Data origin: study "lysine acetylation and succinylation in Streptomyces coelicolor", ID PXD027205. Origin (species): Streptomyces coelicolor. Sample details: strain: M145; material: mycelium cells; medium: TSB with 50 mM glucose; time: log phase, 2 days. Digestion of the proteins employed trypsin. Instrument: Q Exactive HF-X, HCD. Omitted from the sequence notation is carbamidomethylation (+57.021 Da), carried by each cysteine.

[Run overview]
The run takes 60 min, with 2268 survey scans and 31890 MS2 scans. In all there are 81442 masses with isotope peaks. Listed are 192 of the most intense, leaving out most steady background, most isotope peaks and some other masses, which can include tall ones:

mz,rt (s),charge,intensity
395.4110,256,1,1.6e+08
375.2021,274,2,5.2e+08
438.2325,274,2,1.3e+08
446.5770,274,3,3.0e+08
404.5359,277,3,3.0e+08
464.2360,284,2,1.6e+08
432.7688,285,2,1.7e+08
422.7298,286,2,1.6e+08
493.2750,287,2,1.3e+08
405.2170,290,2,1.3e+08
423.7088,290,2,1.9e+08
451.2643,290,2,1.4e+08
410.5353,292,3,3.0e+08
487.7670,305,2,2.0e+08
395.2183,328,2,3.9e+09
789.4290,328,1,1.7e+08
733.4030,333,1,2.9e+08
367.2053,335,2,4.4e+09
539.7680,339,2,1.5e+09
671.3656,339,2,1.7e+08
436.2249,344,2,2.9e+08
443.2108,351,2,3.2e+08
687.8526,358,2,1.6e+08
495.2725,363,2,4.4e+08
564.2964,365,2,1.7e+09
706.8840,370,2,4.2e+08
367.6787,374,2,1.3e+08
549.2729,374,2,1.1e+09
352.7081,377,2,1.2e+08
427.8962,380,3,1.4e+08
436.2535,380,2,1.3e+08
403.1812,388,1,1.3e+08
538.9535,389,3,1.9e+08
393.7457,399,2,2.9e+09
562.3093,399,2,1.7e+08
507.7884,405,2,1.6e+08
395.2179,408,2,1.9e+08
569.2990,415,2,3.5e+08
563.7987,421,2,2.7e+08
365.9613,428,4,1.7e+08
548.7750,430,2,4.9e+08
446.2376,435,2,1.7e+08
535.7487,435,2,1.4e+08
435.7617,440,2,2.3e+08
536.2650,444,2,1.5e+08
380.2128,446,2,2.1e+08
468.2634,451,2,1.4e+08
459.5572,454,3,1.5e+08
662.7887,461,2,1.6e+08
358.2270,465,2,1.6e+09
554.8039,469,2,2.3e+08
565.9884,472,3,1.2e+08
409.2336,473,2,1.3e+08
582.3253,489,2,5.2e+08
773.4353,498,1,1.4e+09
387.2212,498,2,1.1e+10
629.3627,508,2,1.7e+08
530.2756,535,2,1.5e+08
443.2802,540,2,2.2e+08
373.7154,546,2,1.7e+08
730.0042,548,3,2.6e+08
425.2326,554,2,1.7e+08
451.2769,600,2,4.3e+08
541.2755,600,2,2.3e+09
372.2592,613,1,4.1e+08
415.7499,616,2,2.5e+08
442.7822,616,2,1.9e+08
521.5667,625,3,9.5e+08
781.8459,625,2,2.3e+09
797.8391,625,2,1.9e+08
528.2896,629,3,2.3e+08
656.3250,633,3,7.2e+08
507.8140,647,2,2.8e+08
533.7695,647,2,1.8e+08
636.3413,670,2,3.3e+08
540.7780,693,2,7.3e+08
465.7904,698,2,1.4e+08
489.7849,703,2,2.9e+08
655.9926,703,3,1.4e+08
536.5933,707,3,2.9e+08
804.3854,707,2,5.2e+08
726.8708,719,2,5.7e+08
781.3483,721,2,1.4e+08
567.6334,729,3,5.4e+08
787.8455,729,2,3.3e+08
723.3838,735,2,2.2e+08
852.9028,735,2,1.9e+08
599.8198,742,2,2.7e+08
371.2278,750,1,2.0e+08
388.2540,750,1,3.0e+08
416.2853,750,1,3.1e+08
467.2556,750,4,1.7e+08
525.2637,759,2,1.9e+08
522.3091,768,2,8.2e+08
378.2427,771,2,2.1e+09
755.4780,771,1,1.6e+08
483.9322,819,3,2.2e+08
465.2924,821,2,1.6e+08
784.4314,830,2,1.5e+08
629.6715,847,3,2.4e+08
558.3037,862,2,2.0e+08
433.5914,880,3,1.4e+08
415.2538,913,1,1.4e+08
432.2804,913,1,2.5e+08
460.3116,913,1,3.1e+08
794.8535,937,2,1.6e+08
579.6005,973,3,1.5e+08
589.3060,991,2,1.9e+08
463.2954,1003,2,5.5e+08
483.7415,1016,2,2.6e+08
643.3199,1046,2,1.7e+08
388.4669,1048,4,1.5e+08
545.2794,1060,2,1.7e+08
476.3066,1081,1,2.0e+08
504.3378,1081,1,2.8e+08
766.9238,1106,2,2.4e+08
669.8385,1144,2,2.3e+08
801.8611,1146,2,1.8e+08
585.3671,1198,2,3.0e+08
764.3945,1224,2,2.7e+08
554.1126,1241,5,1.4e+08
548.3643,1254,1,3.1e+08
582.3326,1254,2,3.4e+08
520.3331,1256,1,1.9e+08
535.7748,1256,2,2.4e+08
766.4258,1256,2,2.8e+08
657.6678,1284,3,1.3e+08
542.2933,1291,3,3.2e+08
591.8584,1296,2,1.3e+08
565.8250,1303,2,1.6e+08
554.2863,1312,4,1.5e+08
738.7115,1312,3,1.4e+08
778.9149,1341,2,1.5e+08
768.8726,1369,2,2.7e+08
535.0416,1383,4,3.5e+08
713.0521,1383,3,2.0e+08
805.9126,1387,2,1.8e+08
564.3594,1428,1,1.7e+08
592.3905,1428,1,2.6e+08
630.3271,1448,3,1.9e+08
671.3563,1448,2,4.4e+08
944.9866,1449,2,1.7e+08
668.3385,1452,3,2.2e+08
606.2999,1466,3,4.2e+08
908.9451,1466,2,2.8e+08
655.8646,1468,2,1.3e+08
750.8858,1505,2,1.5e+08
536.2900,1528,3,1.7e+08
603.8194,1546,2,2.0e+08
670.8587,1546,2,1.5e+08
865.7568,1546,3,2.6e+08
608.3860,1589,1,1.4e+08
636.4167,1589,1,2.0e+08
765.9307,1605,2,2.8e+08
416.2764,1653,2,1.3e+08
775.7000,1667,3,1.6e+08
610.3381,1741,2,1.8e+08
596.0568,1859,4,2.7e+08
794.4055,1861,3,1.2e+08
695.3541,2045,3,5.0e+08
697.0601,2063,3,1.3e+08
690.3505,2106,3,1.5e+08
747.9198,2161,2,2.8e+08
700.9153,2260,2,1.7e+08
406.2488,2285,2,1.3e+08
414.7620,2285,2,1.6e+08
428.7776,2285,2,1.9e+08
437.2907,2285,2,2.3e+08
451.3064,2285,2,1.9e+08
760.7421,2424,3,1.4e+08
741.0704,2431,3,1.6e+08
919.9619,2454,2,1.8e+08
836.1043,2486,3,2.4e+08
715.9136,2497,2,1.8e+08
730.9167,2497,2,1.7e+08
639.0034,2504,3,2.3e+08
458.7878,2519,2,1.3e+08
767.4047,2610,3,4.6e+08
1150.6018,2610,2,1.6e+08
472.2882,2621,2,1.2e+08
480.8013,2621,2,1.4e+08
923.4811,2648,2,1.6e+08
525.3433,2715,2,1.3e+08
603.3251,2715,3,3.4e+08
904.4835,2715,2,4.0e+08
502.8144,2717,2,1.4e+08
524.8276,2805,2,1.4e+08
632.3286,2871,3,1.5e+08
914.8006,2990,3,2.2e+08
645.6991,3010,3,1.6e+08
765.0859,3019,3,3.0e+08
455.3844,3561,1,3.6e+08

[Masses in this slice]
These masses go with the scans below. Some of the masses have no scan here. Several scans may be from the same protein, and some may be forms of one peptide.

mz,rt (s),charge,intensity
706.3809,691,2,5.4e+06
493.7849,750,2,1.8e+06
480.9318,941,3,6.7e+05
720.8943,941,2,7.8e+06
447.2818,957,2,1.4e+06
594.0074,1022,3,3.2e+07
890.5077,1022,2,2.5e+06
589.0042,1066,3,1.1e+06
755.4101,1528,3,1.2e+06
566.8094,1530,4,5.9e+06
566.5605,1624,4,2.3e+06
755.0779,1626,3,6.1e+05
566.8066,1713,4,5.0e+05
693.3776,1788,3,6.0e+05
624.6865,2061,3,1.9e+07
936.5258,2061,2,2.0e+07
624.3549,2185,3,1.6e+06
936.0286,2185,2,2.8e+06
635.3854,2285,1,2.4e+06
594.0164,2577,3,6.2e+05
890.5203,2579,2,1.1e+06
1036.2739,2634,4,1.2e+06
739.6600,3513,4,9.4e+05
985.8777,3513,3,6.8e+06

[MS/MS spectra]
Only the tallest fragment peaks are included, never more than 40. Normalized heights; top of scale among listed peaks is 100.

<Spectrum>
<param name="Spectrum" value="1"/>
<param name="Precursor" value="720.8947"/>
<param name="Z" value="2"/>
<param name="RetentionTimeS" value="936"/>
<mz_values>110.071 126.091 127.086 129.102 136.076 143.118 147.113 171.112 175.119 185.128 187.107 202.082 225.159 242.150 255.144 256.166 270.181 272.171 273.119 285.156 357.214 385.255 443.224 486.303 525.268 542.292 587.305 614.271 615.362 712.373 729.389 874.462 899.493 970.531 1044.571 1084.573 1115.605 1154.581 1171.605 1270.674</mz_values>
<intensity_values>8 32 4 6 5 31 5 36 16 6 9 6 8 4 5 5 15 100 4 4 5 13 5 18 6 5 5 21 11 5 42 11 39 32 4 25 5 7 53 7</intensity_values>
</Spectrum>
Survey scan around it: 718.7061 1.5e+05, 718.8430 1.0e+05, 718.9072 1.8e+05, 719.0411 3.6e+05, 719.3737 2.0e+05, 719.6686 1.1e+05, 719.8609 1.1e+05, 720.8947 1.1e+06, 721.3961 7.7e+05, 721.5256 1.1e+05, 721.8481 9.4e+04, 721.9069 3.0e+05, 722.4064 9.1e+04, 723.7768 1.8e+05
Proposed peptides:
#1 GLVSNAK[Acetyl]NETIPR, probability 99%
Fragment matches:
* 175.119 = y1
* 272.171 = y2
* 385.255 = y3
* 486.303 = y4
* 729.389 = y6
* 899.493 = y7
* 970.531 = y8
* 1084.573 = y9
* 1171.605 = y10
* 1270.674 = y11
* 171.112 = b2
* 270.181 = b3
* 357.214 = b4
* 542.292 = b6
* 255.144 = y2-NH3
* 1154.581 = y10-NH3
* 525.268 = b6-NH3
* 143.118 = a2
* 712.373 = parent-NH3²⁺
* 187.107 = int(VS)
* 202.082 = int(SN)
* 242.150 = int(AK[Acetyl])
* 273.119 = int(SNA)
* 285.156 = int(K[Acetyl]N)
* 443.224 = int(SNAK[Acetyl])
* 126.091 = immonium K(ac)-NH3

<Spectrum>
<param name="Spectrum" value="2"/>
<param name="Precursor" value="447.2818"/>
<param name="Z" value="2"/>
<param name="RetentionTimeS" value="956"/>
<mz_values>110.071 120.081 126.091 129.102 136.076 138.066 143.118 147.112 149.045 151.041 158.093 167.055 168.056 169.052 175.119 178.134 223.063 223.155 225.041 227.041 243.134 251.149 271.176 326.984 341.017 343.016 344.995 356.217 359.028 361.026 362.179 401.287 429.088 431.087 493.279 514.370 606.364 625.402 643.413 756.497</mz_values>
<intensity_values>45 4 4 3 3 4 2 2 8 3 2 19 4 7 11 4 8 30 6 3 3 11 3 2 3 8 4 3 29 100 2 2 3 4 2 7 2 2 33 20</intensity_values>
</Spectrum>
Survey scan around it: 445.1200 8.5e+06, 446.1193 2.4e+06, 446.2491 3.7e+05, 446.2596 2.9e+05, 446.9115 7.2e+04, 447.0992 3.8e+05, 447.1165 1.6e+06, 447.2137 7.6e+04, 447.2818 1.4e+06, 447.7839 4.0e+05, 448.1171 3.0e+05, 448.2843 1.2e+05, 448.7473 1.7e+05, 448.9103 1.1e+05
Proposed peptides:
#1 HIEIIIR, probability 99%
Fragment matches:
* 175.119 = y1
* 401.287 = y3
* 514.370 = y4
* 643.413 = y5
* 756.497 = y6
* 251.149 = b2
* 493.279 = b4
* 606.364 = b5
* 158.093 = y1-NH3
* 271.176 = y2-NH3
* 625.402 = y5-H2O
* 362.179 = b3-H2O
* 223.155 = a2
* 243.134 = int(IE)
* 356.217 = int(IEI)
* 110.071 = immonium H

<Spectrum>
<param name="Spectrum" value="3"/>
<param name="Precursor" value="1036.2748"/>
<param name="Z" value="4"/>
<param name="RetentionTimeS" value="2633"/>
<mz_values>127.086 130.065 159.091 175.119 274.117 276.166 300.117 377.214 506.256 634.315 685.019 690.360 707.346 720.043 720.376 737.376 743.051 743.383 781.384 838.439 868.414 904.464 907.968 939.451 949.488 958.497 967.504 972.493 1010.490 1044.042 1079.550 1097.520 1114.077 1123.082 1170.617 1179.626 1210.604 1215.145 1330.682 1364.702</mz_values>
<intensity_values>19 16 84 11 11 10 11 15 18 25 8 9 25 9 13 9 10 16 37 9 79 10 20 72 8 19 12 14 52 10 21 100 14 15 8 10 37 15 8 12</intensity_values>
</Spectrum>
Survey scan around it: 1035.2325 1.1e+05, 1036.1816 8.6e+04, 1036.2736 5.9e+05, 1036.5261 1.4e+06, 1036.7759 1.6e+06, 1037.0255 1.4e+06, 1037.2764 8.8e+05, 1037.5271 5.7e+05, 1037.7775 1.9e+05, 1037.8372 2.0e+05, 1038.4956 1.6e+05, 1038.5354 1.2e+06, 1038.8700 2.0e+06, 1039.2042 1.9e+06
Proposed peptides:
#1 VVQEGGHPASGRPQLMGITK[Carbamyl]ASLATESWLSAASFQETTR, probability 90%
Fragment matches:
* 175.119 = y1
* 276.166 = y2
* 377.214 = y3
* 506.256 = y4
* 634.315 = y5
* 781.384 = y6
* 868.414 = y7
* 939.451 = y8
* 1010.490 = y9
* 1097.520 = y10
* 1210.604 = y11
* 707.346 = b7
* 907.968 = b18²⁺
* 958.497 = b19²⁺
* 1044.042 = b20²⁺
* 720.043 = b21³⁺
* 1123.082 = b22²⁺
* 1179.626 = b23²⁺
* 1215.145 = b24²⁺
* 949.488 = b19-H2O²⁺
* 1114.077 = b22-H2O²⁺
* 1170.617 = b23-H2O²⁺
* 1364.702 = b27-H2O²⁺
* 274.117 = int(SW)
* 159.091 = immonium W
* 720.376 = b21³⁺ 13C

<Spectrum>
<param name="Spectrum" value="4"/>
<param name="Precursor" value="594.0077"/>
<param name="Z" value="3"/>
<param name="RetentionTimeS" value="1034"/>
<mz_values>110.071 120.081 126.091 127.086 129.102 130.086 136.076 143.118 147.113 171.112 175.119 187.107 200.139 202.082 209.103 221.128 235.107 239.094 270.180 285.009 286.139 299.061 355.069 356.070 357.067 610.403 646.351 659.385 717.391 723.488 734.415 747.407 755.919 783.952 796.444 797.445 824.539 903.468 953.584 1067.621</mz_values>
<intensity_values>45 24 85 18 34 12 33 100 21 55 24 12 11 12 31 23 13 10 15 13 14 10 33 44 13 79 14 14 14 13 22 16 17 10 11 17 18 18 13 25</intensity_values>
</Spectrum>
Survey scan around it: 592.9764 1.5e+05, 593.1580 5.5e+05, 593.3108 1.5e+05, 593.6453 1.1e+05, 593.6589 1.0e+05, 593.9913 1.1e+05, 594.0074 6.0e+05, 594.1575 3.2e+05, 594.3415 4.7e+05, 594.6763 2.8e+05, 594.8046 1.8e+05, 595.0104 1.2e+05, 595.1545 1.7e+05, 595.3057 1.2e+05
Proposed peptides:
#1 GLVSNAK[Carbamyl]NETIPRPIK, probability 85%
Fragment matches:
* 147.113 = y1
* 610.403 = y5
* 723.488 = y6
* 824.539 = y7
* 953.584 = y8
* 1067.621 = y9
* 755.919 = y13²⁺
* 171.112 = b2
* 270.180 = b3
* 129.102 = y1-H2O
* 130.086 = y1-NH3
* 747.407 = y13-NH3²⁺
* 796.444 = y14-H2O²⁺
* 143.118 = a2

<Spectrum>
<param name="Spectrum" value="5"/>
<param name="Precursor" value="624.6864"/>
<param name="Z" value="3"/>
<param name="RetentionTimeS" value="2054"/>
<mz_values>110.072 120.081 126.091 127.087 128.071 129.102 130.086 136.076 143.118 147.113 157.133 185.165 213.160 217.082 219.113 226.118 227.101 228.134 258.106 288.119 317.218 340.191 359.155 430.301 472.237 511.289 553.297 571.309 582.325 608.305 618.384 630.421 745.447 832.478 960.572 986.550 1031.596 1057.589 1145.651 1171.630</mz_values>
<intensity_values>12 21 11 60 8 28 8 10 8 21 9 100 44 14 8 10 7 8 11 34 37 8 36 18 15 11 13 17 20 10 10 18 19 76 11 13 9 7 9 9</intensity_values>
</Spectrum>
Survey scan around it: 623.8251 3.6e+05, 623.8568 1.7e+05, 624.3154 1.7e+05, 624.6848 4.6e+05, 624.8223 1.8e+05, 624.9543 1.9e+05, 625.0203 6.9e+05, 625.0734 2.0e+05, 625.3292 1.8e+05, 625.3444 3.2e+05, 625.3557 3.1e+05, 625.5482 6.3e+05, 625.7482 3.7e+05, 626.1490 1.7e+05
Proposed peptides: unknown

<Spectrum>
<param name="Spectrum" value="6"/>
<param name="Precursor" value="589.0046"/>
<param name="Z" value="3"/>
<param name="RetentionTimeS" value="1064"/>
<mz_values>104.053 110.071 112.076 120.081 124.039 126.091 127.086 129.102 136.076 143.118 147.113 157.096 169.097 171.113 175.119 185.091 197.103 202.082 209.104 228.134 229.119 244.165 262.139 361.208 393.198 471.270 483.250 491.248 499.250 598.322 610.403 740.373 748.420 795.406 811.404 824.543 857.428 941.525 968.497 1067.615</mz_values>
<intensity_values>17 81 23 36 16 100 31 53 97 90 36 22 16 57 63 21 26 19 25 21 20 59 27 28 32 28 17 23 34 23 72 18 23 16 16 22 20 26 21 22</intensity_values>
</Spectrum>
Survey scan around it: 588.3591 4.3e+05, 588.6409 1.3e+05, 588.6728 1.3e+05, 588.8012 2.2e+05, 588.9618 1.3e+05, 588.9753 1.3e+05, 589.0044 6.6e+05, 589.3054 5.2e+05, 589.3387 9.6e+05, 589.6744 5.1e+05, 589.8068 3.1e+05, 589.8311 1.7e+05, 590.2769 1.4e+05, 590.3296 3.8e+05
Proposed peptides:
#1 GLVSNAK[Formyl]NETIPRPIK, probability 35%
Fragment matches:
* 147.113 = y1
* 610.403 = y5
* 824.543 = y7
* 1067.615 = y9
* 748.420 = y13²⁺
* 171.113 = b2
* 129.102 = y1-H2O
* 795.406 = b8-NH3
* 143.118 = a2

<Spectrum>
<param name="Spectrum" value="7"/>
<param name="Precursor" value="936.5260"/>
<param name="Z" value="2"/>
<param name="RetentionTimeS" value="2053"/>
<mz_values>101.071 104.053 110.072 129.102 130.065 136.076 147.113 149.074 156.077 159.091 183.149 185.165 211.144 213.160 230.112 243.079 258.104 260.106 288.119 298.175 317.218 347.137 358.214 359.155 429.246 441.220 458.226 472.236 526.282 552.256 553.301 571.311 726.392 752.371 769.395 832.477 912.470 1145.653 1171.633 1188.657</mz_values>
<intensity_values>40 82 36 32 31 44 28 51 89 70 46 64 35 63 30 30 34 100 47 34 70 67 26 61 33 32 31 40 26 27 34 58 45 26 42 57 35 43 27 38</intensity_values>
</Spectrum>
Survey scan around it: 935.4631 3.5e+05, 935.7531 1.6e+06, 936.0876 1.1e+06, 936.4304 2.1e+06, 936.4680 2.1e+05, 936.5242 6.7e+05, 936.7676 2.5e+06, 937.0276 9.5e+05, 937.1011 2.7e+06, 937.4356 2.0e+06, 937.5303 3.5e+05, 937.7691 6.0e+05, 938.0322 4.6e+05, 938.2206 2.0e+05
Proposed peptides:
#1 VLTDAAINAK[Carbamyl]SDSLIGLK, probability 40%
Fragment matches:
* 147.113 = y1
* 317.218 = y3
* 832.477 = y8
* 1188.657 = y11
* 213.160 = b2
* 571.311 = b6
* 129.102 = y1-H2O
* 1171.633 = y11-NH3
* 553.301 = b6-H2O
* 185.165 = a2
* 288.119 = int(TDA)
* 359.155 = int(TDAA)

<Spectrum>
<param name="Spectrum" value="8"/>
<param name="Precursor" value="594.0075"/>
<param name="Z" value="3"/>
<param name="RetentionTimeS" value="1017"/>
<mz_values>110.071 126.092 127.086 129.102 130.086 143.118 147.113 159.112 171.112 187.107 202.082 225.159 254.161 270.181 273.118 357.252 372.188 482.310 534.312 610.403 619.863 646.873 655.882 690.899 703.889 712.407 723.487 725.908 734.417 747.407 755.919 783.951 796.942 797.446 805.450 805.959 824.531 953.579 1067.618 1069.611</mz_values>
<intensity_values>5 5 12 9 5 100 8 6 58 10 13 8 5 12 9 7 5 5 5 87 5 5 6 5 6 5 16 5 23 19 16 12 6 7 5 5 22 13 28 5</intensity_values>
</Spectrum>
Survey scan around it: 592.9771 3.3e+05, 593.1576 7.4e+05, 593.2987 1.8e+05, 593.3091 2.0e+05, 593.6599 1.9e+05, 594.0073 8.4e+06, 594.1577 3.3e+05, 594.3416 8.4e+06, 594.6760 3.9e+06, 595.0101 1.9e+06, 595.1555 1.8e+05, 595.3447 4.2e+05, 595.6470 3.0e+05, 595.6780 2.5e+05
The same precursor as scan 4 and at about the same time. Shared peaks include that scan's b3, y1, y5, y6, y7, y8, y9 and y13²⁺.
Proposed peptides:
#1 GLVSNAK[Carbamyl]NETIPRPIK, probability 90%
Fragment matches:
* 147.113 = y1
* 357.252 = y3
* 610.403 = y5
* 723.487 = y6
* 824.531 = y7
* 953.579 = y8
* 1067.618 = y9
* 534.312 = y9²⁺
* 619.863 = y10²⁺
* 712.407 = y12²⁺
* 755.919 = y13²⁺
* 805.450 = y14²⁺
* 171.112 = b2
* 270.181 = b3
* 129.102 = y1-H2O
* 130.086 = y1-NH3
* 646.873 = y11-NH3²⁺
* 703.889 = y12-NH3²⁺
* 747.407 = y13-NH3²⁺
* 796.942 = y14-NH3²⁺
* 143.118 = a2
* 159.112 = int(VS-CO)
* 187.107 = int(VS)
* 202.082 = int(SN)
* 254.161 = int(PR)
* 273.118 = int(SNA)
* 372.188 = int(VSNA)
* 797.446 = y14-NH3²⁺ 13C

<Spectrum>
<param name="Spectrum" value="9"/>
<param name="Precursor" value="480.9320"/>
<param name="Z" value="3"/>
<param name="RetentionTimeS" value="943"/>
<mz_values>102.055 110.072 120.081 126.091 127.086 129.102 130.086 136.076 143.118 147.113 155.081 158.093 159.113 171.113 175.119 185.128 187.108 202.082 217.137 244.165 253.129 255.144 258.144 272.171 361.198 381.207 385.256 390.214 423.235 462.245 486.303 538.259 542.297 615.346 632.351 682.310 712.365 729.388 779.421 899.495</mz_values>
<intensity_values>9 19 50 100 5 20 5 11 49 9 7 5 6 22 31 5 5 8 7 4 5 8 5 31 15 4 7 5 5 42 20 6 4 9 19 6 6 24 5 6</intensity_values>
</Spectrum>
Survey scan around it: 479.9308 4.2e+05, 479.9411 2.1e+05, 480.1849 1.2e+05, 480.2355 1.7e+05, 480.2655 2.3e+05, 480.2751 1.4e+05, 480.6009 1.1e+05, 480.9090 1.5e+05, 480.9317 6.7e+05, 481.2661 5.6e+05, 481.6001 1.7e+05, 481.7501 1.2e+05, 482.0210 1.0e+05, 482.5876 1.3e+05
The same neutral mass as scan 1, at another charge and at about the same time. Shared peaks include that scan's b2, b6, y1, y2, y3, y4, y6 and y7.
Proposed peptides:
#1 GLVSNAK[Acetyl]NETIPR, probability 99%
Fragment matches:
* 175.119 = y1
* 272.171 = y2
* 385.256 = y3
* 486.303 = y4
* 615.346 = y5
* 729.388 = y6
* 899.495 = y7
* 171.113 = b2
* 542.297 = b6
* 158.093 = y1-NH3
* 255.144 = y2-NH3
* 712.365 = y6-NH3
* 143.118 = a2
* 102.055 = immonium E
* 126.091 = immonium K(ac)-NH3

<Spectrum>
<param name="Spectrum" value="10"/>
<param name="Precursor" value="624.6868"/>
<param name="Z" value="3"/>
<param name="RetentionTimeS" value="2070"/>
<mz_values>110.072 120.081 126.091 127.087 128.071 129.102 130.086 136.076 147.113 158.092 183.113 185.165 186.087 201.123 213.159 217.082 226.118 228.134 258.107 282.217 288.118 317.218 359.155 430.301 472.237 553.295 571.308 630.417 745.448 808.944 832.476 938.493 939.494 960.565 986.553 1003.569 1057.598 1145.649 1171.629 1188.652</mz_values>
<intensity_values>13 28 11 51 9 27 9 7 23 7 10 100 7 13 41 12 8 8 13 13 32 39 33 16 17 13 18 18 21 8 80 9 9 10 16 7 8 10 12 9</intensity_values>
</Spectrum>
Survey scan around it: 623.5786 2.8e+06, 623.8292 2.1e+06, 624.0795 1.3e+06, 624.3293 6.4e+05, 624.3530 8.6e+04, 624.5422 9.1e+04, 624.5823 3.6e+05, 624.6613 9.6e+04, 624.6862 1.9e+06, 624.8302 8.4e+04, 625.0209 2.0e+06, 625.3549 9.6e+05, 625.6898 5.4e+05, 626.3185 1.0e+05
Proposed peptides:
#1 VLTDAAINAK[Carbamyl]SDSLIGLK, probability 90%
Fragment matches:
* 147.113 = y1
* 317.218 = y3
* 430.301 = y4
* 630.417 = y6
* 745.448 = y7
* 832.476 = y8
* 1003.569 = y9
* 1188.652 = y11
* 213.159 = b2
* 571.308 = b6
* 129.102 = y1-H2O
* 130.086 = y1-NH3
* 986.553 = y9-NH3
* 1171.629 = y11-NH3
* 553.295 = b6-H2O
* 185.165 = a2
* 158.092 = int(NA-CO)
* 183.113 = int(SL-H2O)
* 186.087 = int(NA)
* 201.123 = int(SL)
* 217.082 = int(TD)
* 228.134 = int(IN)
* 258.107 = int(DAA)
* 288.118 = int(TDA)
* 359.155 = int(TDAA)

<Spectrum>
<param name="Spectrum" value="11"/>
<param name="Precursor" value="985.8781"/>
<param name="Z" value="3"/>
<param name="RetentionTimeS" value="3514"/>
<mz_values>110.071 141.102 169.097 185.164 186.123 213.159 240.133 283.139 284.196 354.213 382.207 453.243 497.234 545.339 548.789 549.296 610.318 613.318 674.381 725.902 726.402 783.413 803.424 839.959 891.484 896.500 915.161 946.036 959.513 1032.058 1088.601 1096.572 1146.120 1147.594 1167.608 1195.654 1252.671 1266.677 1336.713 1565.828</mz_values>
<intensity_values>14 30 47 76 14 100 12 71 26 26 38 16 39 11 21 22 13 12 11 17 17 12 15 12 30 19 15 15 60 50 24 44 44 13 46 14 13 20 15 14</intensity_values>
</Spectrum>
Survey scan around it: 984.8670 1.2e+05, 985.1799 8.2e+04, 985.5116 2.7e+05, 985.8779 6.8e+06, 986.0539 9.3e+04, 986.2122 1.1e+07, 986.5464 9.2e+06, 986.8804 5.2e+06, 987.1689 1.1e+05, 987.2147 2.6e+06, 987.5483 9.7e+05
Proposed peptides:
#1 VIAPANVDLGDVLIDALVAHGVEEVK[Acetyl]TR, probability 99%
Fragment matches:
* 545.339 = y4
* 674.381 = y5
* 803.424 = y6
* 959.513 = y8
* 1096.572 = y9
* 548.789 = y9²⁺
* 1167.608 = y10
* 1266.677 = y11
* 725.902 = y13²⁺
* 1565.828 = y14
* 783.413 = y14²⁺
* 839.959 = y15²⁺
* 896.500 = y16²⁺
* 946.036 = y17²⁺
* 1032.058 = y19²⁺
* 1088.601 = y20²⁺
* 1146.120 = y21²⁺
* 1195.654 = y22²⁺
* 1252.671 = y23²⁺
* 1336.713 = y25²⁺
* 891.484 = y25³⁺
* 915.161 = y26³⁺
* 213.159 = b2
* 284.196 = b3
* 549.296 = b6-NH3
* 1147.594 = b12-NH3
* 185.164 = a2
* 141.102 = int(AP-CO)
* 169.097 = int(AP)
* 240.133 = int(APA)
* 283.139 = int(PAN)
* 382.207 = int(PANV)
* 497.234 = int(PANVD)
* 610.318 = int(PANVDL)
* 110.071 = immonium H
* 726.402 = y13²⁺ 13C

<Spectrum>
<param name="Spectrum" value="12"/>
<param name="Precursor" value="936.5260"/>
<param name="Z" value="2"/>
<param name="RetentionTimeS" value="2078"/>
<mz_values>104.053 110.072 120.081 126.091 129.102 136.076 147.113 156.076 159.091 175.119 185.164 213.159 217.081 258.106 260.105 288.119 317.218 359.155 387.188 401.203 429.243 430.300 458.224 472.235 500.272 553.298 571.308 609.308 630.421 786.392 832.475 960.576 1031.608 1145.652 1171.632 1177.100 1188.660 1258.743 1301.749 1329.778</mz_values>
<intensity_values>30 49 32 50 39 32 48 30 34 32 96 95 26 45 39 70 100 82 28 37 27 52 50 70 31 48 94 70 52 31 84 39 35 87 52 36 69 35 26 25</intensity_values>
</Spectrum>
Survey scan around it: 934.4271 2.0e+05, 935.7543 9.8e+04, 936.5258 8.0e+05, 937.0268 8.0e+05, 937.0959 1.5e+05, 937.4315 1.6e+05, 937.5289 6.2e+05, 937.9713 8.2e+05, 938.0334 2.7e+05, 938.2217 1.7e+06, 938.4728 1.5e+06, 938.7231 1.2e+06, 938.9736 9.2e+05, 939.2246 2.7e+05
The same neutral mass and time as scan 10, whose b2, b6, y3, y4, y6, y8 and y11 are here too. So it is probably the same peptide, though this scan can't settle it alone.
Proposed peptides: no reliable match

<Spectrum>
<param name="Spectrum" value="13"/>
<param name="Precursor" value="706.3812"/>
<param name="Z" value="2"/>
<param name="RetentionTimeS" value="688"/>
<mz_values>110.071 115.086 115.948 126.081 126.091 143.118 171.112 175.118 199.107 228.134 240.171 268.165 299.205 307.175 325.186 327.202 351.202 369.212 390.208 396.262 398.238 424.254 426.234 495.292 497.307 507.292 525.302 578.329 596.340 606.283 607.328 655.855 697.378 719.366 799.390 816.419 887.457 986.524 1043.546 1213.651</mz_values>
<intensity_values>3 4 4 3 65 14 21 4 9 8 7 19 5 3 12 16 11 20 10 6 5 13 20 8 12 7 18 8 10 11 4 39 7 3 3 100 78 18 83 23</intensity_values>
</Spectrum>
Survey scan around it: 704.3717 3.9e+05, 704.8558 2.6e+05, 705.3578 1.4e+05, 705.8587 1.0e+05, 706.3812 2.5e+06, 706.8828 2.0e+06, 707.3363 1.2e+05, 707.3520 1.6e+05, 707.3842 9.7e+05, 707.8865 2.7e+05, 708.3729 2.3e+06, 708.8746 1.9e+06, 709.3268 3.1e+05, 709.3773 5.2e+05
Proposed peptides:
#1 TPK[Acetyl]GVAPISEASGR, probability 99%
Fragment matches:
* 175.118 = y1
* 390.208 = y4
* 606.283 = y6
* 719.366 = y7
* 816.419 = y8
* 887.457 = y9
* 986.524 = y10
* 1043.546 = y11
* 1213.651 = y12
* 607.328 = y12²⁺
* 655.855 = y13²⁺
* 199.107 = b2
* 369.212 = b3
* 426.234 = b4
* 525.302 = b5
* 596.340 = b6
* 799.390 = y8-NH3
* 351.202 = b3-H2O
* 507.292 = b5-H2O
* 578.329 = b6-H2O
* 171.112 = a2
* 398.238 = a4
* 497.307 = a5
* 697.378 = parent-H2O²⁺
* 228.134 = int(K[Acetyl]G)
* 240.171 = int(PK[Acetyl]-CO)
* 268.165 = int(PK[Acetyl])
* 325.186 = int(PK[Acetyl]G)
* 327.202 = int(K[Acetyl]GV)
* 424.254 = int(PK[Acetyl]GV)
* 495.292 = int(PK[Acetyl]GVA)
* 126.091 = immonium K(ac)-NH3
* 143.118 = immonium K(ac)

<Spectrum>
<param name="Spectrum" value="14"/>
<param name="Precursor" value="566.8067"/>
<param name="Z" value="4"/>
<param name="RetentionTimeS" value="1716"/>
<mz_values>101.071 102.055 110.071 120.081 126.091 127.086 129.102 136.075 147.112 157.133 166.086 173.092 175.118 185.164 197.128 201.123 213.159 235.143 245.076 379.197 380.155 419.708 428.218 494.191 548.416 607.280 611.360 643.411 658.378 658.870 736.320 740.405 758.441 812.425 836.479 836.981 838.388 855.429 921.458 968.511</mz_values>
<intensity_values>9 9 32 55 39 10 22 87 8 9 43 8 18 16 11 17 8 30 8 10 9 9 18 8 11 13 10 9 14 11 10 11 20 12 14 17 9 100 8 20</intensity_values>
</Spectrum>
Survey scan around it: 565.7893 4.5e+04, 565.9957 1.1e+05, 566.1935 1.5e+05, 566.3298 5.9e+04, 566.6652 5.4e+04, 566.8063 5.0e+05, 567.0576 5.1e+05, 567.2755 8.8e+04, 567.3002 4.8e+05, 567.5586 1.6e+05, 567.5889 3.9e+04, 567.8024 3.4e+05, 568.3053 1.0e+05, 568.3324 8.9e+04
Proposed peptides:
#1 VYN[Deamidated]SQGVSIHDK[Acetyl]HIEIIIR, probability 45%
#2 VYNSQ[Deamidated]GVSIHDK[Acetyl]HIEIIIR, probability 10%
Fragment matches (best match):
* 175.118 = y1
* 643.411 = y5
* 658.378 = y10²⁺
* 758.441 = y12²⁺
* 836.479 = y14²⁺
* 235.143 = a2
* 494.191 = int(YN[Deamidated]SQ)
* 101.071 = immonium Q
* 102.055 = immonium E
* 110.071 = immonium H
* 126.091 = immonium K(ac)-NH3
* 136.075 = immonium Y
* 836.981 = y14²⁺ 13C

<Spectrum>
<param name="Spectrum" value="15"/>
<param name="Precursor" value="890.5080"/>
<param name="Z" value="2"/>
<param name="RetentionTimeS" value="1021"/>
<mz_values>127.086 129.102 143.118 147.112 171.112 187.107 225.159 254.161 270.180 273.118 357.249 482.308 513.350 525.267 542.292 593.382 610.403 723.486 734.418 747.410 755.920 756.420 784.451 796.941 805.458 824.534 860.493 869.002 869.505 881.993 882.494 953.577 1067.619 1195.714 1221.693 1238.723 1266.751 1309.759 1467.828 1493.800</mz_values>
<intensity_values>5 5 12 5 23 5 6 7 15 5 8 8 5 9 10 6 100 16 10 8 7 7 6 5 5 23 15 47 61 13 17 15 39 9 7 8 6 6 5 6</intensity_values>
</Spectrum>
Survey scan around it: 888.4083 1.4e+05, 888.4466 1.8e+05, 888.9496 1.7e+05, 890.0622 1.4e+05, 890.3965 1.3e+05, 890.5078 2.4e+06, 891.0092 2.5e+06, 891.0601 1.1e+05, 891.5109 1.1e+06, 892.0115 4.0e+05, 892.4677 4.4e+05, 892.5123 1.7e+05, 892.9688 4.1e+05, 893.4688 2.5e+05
The same neutral mass as scan 4, in a different charge state and at about the same time. Shared peaks include scan 4's b3, y1, y5, y6, y7, y8, y9 and y13²⁺.
Proposed peptides:
#1 GLVSNAK[Carbamyl]NETIPRPIK, probability 90%
Fragment matches:
* 147.112 = y1
* 357.249 = y3
* 513.350 = y4
* 610.403 = y5
* 723.486 = y6
* 824.534 = y7
* 953.577 = y8
* 1067.619 = y9
* 1238.723 = y10
* 1309.759 = y11
* 755.920 = y13²⁺
* 805.458 = y14²⁺
* 171.112 = b2
* 270.180 = b3
* 542.292 = b6
* 129.102 = y1-H2O
* 593.382 = y5-NH3
* 1221.693 = y10-NH3
* 1493.800 = y13-NH3
* 747.410 = y13-NH3²⁺
* 796.941 = y14-NH3²⁺
* 525.267 = b6-NH3
* 143.118 = a2
* 881.993 = parent-NH3²⁺
* 187.107 = int(VS)
* 254.161 = int(PR)
* 273.118 = int(SNA)
* 756.420 = y13²⁺ 13C
* 882.494 = parent-NH3²⁺ 13C

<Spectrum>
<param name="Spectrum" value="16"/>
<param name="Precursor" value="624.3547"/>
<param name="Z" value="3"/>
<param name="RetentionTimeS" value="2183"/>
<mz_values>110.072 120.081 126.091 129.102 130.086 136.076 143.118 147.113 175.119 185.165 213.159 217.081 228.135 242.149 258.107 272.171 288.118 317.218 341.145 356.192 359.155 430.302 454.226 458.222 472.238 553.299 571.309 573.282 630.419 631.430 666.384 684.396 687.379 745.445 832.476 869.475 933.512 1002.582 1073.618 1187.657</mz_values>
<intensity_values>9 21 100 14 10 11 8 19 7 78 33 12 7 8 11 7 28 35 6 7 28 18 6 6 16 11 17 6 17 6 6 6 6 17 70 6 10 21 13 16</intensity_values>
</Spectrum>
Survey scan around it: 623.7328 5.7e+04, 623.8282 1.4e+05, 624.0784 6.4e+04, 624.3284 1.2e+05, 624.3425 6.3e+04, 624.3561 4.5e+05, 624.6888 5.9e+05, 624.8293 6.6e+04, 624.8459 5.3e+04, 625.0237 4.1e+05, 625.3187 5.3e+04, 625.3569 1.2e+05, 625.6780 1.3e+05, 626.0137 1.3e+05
Against scan 10, the neutral mass is about 1.00 Da lighter. Recurring here: that scan's b2, b6, y1, y3, y4, y6, y7 and y8. Shifted by that mass: that scan's y9 to 1002.582, y11 to 1187.657.
Proposed peptides:
#1 VLTDAAINAK[Acetyl]SDSLIGLK, probability 99%
Fragment matches:
* 147.113 = y1
* 317.218 = y3
* 430.302 = y4
* 630.419 = y6
* 745.445 = y7
* 832.476 = y8
* 1002.582 = y9
* 1073.618 = y10
* 1187.657 = y11
* 213.159 = b2
* 571.309 = b6
* 684.396 = b7
* 869.475 = b9
* 129.102 = y1-H2O
* 130.086 = y1-NH3
* 553.299 = b6-H2O
* 666.384 = b7-H2O
* 185.165 = a2
* 217.081 = int(TD)
* 228.135 = int(IN)
* 242.149 = int(AK[Acetyl])
* 258.107 = int(DAA)
* 288.118 = int(TDA)
* 356.192 = int(NAK[Acetyl])
* 359.155 = int(TDAA)
* 126.091 = immonium K(ac)-NH3
* 143.118 = immonium K(ac)

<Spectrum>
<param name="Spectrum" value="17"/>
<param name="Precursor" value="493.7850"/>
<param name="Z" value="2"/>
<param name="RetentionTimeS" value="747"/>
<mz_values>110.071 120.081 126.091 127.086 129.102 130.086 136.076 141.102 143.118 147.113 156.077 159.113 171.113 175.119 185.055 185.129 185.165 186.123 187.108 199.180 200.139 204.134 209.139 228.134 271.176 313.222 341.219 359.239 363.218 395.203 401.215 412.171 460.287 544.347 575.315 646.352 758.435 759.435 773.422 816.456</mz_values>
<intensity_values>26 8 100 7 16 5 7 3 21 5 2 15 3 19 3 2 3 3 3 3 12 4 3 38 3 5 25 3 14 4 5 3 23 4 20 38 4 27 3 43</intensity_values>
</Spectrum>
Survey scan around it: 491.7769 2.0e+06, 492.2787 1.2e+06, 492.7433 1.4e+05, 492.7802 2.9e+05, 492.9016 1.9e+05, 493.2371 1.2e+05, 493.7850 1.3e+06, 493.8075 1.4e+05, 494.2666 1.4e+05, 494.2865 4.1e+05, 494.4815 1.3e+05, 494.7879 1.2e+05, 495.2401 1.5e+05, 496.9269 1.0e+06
Proposed peptides:
#1 K[Acetyl]GLADTALR, probability 99%
Fragment matches:
* 175.119 = y1
* 359.239 = y3
* 460.287 = y4
* 575.315 = y5
* 646.352 = y6
* 759.435 = y7
* 816.456 = y8
* 228.134 = b2
* 341.219 = b3
* 271.176 = y2-NH3
* 143.118 = a1
* 200.139 = a2
* 313.222 = a3
* 171.113 = int(GL)
* 185.129 = int(LA)
* 126.091 = immonium K(ac)-NH3

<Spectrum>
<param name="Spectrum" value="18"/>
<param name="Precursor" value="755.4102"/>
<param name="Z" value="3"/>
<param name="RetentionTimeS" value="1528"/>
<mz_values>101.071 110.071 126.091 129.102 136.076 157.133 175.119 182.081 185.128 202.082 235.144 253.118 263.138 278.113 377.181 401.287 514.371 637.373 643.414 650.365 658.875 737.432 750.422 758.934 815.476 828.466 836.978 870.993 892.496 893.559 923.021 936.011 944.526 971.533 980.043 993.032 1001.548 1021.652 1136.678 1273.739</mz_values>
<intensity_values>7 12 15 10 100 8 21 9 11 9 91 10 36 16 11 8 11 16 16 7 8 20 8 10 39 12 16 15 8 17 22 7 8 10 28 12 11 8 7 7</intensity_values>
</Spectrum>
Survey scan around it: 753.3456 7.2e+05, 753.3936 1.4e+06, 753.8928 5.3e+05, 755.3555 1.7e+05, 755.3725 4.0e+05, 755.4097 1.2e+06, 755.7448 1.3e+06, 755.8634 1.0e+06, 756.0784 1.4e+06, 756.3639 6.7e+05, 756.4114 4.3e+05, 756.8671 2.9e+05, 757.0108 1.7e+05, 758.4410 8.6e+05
Proposed peptides: no peptide assigned

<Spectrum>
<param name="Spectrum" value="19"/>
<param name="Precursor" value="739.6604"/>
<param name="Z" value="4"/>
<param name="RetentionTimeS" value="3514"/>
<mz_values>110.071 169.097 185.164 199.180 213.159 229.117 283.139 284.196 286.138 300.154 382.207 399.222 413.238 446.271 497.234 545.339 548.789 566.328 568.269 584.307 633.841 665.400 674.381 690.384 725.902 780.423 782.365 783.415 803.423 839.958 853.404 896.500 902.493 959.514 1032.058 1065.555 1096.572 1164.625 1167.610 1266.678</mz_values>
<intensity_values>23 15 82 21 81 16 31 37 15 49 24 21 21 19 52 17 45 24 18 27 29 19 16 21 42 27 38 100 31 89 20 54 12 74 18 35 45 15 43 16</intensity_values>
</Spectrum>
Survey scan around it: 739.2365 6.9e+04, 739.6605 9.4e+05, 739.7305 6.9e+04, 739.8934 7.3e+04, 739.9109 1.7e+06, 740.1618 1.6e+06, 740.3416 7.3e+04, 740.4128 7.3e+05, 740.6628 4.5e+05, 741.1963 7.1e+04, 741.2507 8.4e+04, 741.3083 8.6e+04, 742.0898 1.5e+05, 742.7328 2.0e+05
Same neutral mass as scan 11, at another charge and at about the same time. Shared peaks include scan 11's y9²⁺, y10, y11, y13²⁺, y14²⁺, y15²⁺, y16²⁺ and y19²⁺.
Proposed peptides:
#1 VIAPANVDLGDVLIDALVAHGVEEVK[Acetyl]TR, probability 99%
Fragment matches:
* 446.271 = y3
* 545.339 = y4
* 674.381 = y5
* 803.423 = y6
* 902.493 = y7
* 959.514 = y8
* 1096.572 = y9
* 548.789 = y9²⁺
* 1167.610 = y10
* 584.307 = y10²⁺
* 1266.678 = y11
* 633.841 = y11²⁺
* 690.384 = y12²⁺
* 725.902 = y13²⁺
* 783.415 = y14²⁺
* 839.958 = y15²⁺
* 896.500 = y16²⁺
* 1032.058 = y19²⁺
* 213.159 = b2
* 284.196 = b3
* 566.328 = b6
* 665.400 = b7
* 780.423 = b8
* 1065.555 = b11
* 1164.625 = b12
* 185.164 = a2
* 169.097 = int(AP)
* 229.117 = int(DL)
* 283.139 = int(PAN)
* 286.138 = int(DLG)
* 300.154 = int(IDA)
* 382.207 = int(PANV)
* 399.222 = int(EVK[Acetyl])
* 413.238 = int(LIDA)
* 497.234 = int(PANVD)
* 110.071 = immonium H

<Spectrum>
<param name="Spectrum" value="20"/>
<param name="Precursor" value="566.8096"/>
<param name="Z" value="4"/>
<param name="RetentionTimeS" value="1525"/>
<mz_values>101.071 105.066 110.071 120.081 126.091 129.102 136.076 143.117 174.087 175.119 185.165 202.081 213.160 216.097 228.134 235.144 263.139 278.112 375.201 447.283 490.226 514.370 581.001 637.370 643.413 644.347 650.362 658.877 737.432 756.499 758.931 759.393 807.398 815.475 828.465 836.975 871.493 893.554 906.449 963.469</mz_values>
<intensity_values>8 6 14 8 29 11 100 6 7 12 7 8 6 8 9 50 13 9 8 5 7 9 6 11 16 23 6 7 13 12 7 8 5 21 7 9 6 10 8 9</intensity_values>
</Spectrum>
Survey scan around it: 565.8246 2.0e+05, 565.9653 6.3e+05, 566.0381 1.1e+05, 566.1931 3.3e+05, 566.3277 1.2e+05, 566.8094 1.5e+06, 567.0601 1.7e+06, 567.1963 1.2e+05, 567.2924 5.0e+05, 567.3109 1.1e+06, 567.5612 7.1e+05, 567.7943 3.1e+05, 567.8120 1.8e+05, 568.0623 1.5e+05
Proposed peptides:
#1 VYNSQGVSIHDK[Carbamyl]HIEIIIR, probability 45%
Fragment matches:
* 175.119 = y1
* 514.370 = y4
* 643.413 = y5
* 756.499 = y6
* 893.554 = y7
* 447.283 = y7²⁺
* 658.877 = y10²⁺
* 758.931 = y12²⁺
* 836.975 = y14²⁺
* 263.139 = b2
* 650.362 = y10-NH3²⁺
* 828.465 = y14-NH3²⁺
* 235.144 = a2
* 174.087 = int(NS-CO)
* 202.081 = int(NS)
* 216.097 = int(SQ)
* 278.112 = int(YN)
* 101.071 = immonium Q
* 110.071 = immonium H
* 136.076 = immonium Y

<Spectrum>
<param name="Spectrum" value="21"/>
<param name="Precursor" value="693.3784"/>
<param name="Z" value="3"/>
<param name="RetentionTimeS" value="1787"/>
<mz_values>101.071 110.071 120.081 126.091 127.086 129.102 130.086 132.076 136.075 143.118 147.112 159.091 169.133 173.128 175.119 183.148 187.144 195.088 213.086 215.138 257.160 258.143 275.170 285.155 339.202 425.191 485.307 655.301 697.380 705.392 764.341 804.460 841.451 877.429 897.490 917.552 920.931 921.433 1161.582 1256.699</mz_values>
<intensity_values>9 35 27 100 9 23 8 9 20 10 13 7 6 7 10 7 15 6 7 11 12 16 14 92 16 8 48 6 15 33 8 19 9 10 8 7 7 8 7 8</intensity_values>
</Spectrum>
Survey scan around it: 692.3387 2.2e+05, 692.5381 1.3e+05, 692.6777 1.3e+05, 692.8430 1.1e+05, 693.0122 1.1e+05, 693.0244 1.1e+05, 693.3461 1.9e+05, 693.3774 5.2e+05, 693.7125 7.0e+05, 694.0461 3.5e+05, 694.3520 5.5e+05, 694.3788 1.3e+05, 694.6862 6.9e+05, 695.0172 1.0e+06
Proposed peptides:
#1 GGK[Acetyl]ITWHGPGQLVGYPIQK, probability 99%
Fragment matches:
* 147.112 = y1
* 275.170 = y2
* 485.307 = y4
* 705.392 = y6
* 804.460 = y7
* 917.552 = y8
* 1256.699 = y12
* 697.380 = y13²⁺
* 897.490 = y16²⁺
* 285.155 = b3
* 1161.582 = b11
* 129.102 = y1-H2O
* 130.086 = y1-NH3
* 258.143 = y2-NH3
* 257.160 = a3
* 187.144 = int(IT-CO)
* 195.088 = int(HG)
* 215.138 = int(IT)
* 339.202 = int(PIQ)
* 425.191 = int(TWH)
* 101.071 = immonium Q
* 110.071 = immonium H
* 126.091 = immonium K(ac)-NH3
* 136.075 = immonium Y
* 143.118 = immonium K(ac)
* 159.091 = immonium W

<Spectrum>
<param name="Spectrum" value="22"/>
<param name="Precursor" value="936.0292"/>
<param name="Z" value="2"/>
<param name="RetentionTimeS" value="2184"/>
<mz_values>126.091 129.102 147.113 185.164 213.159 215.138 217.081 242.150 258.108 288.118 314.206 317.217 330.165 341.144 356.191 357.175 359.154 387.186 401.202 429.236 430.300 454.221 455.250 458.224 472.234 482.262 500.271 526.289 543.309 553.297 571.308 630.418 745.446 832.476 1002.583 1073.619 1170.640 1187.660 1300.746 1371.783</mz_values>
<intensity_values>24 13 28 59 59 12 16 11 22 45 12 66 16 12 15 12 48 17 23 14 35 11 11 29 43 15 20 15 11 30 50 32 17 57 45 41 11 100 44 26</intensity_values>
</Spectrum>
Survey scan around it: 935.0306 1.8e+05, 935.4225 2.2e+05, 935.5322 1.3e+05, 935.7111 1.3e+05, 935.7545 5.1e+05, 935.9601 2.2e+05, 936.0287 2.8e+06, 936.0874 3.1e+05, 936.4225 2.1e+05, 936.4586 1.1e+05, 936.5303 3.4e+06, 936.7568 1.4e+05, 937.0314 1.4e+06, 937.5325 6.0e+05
The same neutral mass as scan 16, in a different charge state and at about the same time. Recurring here: scan 16's y3, y4, y6, y7, y8, y9, y10 and y11.
Proposed peptides:
#1 VLTDAAINAK[Acetyl]SDSLIGLK, probability 99%
Fragment matches:
* 147.113 = y1
* 317.217 = y3
* 430.300 = y4
* 630.418 = y6
* 745.446 = y7
* 832.476 = y8
* 1002.583 = y9
* 1073.619 = y10
* 1187.660 = y11
* 1300.746 = y12
* 1371.783 = y13
* 213.159 = b2
* 314.206 = b3
* 429.236 = b4
* 500.271 = b5
* 571.308 = b6
* 129.102 = y1-H2O
* 1170.640 = y11-NH3
* 482.262 = b5-H2O
* 553.297 = b6-H2O
* 185.164 = a2
* 543.309 = a6
* 215.138 = int(LT)
* 217.081 = int(TD)
* 242.150 = int(AK[Acetyl])
* 258.108 = int(DAA)
* 288.118 = int(TDA)
* 330.165 = int(LTD)
* 356.191 = int(NAK[Acetyl])
* 359.154 = int(TDAA)
* 401.202 = int(LTDA)
* 126.091 = immonium K(ac)-NH3

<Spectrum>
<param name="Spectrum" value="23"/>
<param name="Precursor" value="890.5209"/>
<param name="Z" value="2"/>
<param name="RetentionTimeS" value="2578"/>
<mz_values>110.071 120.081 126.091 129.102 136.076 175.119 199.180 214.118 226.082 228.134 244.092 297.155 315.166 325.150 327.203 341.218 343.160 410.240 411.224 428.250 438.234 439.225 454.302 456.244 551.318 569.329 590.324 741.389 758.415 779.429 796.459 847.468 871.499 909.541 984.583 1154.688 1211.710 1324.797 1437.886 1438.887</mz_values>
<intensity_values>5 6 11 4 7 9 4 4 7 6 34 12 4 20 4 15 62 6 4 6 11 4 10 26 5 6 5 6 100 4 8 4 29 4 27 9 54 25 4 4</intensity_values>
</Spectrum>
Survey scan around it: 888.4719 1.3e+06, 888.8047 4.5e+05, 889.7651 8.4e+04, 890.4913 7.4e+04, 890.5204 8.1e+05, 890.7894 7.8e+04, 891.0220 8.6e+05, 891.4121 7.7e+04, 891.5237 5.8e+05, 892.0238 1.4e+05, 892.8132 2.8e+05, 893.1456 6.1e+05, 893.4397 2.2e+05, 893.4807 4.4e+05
Proposed peptides:
#1 ENVIIGK[Acetyl]LIPAGTGLSR, probability 99%
Fragment matches:
* 175.119 = y1
* 590.324 = y6
* 758.415 = y8
* 871.499 = y9
* 984.583 = y10
* 1154.688 = y11
* 1211.710 = y12
* 1324.797 = y13
* 1437.886 = y14
* 244.092 = b2
* 343.160 = b3
* 456.244 = b4
* 569.329 = b5
* 796.459 = b7
* 909.541 = b8
* 741.389 = y8-NH3
* 226.082 = b2-H2O
* 325.150 = b3-H2O
* 438.234 = b4-H2O
* 551.318 = b5-H2O
* 779.429 = b7-NH3
* 315.166 = a3
* 428.250 = a4
* 214.118 = int(NV)
* 228.134 = int(GK[Acetyl])
* 327.203 = int(NVI)
* 341.218 = int(IGK[Acetyl])
* 454.302 = int(IIGK[Acetyl])
* 126.091 = immonium K(ac)-NH3
* 1438.887 = y14 13C

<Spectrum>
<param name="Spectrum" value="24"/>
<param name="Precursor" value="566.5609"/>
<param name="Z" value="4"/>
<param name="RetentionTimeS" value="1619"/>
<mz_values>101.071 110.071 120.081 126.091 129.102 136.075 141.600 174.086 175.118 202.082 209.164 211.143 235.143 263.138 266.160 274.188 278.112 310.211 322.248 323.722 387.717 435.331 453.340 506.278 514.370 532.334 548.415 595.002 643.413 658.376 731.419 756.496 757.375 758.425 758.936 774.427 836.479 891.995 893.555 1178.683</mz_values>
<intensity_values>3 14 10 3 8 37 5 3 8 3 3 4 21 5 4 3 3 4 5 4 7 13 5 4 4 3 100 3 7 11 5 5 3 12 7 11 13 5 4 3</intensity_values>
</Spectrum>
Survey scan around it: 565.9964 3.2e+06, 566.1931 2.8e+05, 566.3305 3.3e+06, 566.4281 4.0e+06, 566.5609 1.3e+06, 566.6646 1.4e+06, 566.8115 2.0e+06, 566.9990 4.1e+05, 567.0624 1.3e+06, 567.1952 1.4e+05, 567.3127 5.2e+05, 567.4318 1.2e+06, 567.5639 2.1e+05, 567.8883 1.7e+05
Relative to scan 2, the neutral mass is about 1369.67 Da heavier. The peaks in common include scan 2's y1, y4, y5 and y6.
Proposed peptides:
#1 VYNSQGVSIHDK[Acetyl]HIEIIIR, probability 99%
Fragment matches:
* 175.118 = y1
* 514.370 = y4
* 643.413 = y5
* 756.496 = y6
* 893.555 = y7
* 532.334 = y8²⁺
* 1178.683 = y9
* 658.376 = y10²⁺
* 836.479 = y14²⁺
* 263.138 = b2
* 891.995 = y15-NH3²⁺
* 235.143 = a2
* 174.086 = int(NS-CO)
* 202.082 = int(NS)
* 278.112 = int(YN)
* 101.071 = immonium Q
* 110.071 = immonium H
* 126.091 = immonium K(ac)-NH3
* 136.075 = immonium Y

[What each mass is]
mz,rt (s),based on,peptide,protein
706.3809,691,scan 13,TPK[Acetyl]GVAPISEASGR,rpoC
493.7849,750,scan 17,K[Acetyl]GLADTALR,rpoC
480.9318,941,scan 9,GLVSNAK[Acetyl]NETIPR,rpoC
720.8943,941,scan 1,GLVSNAK[Acetyl]NETIPR,rpoC
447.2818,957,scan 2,HIEIIIR,rpoC
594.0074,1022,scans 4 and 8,GLVSNAK[Carbamyl]NETIPRPIK,rpoC
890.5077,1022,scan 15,GLVSNAK[Carbamyl]NETIPRPIK,rpoC
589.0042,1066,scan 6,GLVSNAK[Formyl]NETIPRPIK (only a guess),"rpoC, if the peptide is right"
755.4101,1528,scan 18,not assigned,-
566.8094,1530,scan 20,VYNSQGVSIHDK[Carbamyl]HIEIIIR (only a guess),"rpoC, if the peptide is right"
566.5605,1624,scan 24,VYNSQGVSIHDK[Acetyl]HIEIIIR,rpoC
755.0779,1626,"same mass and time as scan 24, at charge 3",VYNSQGVSIHDK[Acetyl]HIEIIIR,rpoC
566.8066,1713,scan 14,VYN[Deamidated]SQGVSIHDK[Acetyl]HIEIIIR (only a guess),"rpoC, if the peptide is right"
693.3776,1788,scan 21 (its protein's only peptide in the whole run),GGK[Acetyl]ITWHGPGQLVGYPIQK,lipB (rests on one peptide)
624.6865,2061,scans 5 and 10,VLTDAAINAK[Carbamyl]SDSLIGLK,rpoC
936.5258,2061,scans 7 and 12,VLTDAAINAK[Carbamyl]SDSLIGLK (only a guess),"rpoC, if the peptide is right"
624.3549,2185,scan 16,VLTDAAINAK[Acetyl]SDSLIGLK,rpoC
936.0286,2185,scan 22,VLTDAAINAK[Acetyl]SDSLIGLK,rpoC
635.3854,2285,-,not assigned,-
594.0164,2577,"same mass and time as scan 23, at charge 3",ENVIIGK[Acetyl]LIPAGTGLSR,rpoC
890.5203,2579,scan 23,ENVIIGK[Acetyl]LIPAGTGLSR,rpoC
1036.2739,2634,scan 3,VVQEGGHPASGRPQLMGITK[Carbamyl]ASLATESWLSAASFQETTR,rpoC
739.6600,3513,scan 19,VIAPANVDLGDVLIDALVAHGVEEVK[Acetyl]TR,rpoC
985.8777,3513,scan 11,VIAPANVDLGDVLIDALVAHGVEEVK[Acetyl]TR,rpoC

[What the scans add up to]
- Scans 1, 2, 3, 4, 8, 9, 10, 11, 13, 15, 16, 17, 19, 22, 23 and 24: 10 peptides of DNA-directed RNA polymerase subunit beta' (rpoC, Q8CJT1). These scans cover residues 817-832, 853-861, 930-957, 1034-1047, 1124-1142 and 1176-1249 of its 1299 residues. Scans 6, 7, 14 and 20 may belong here too.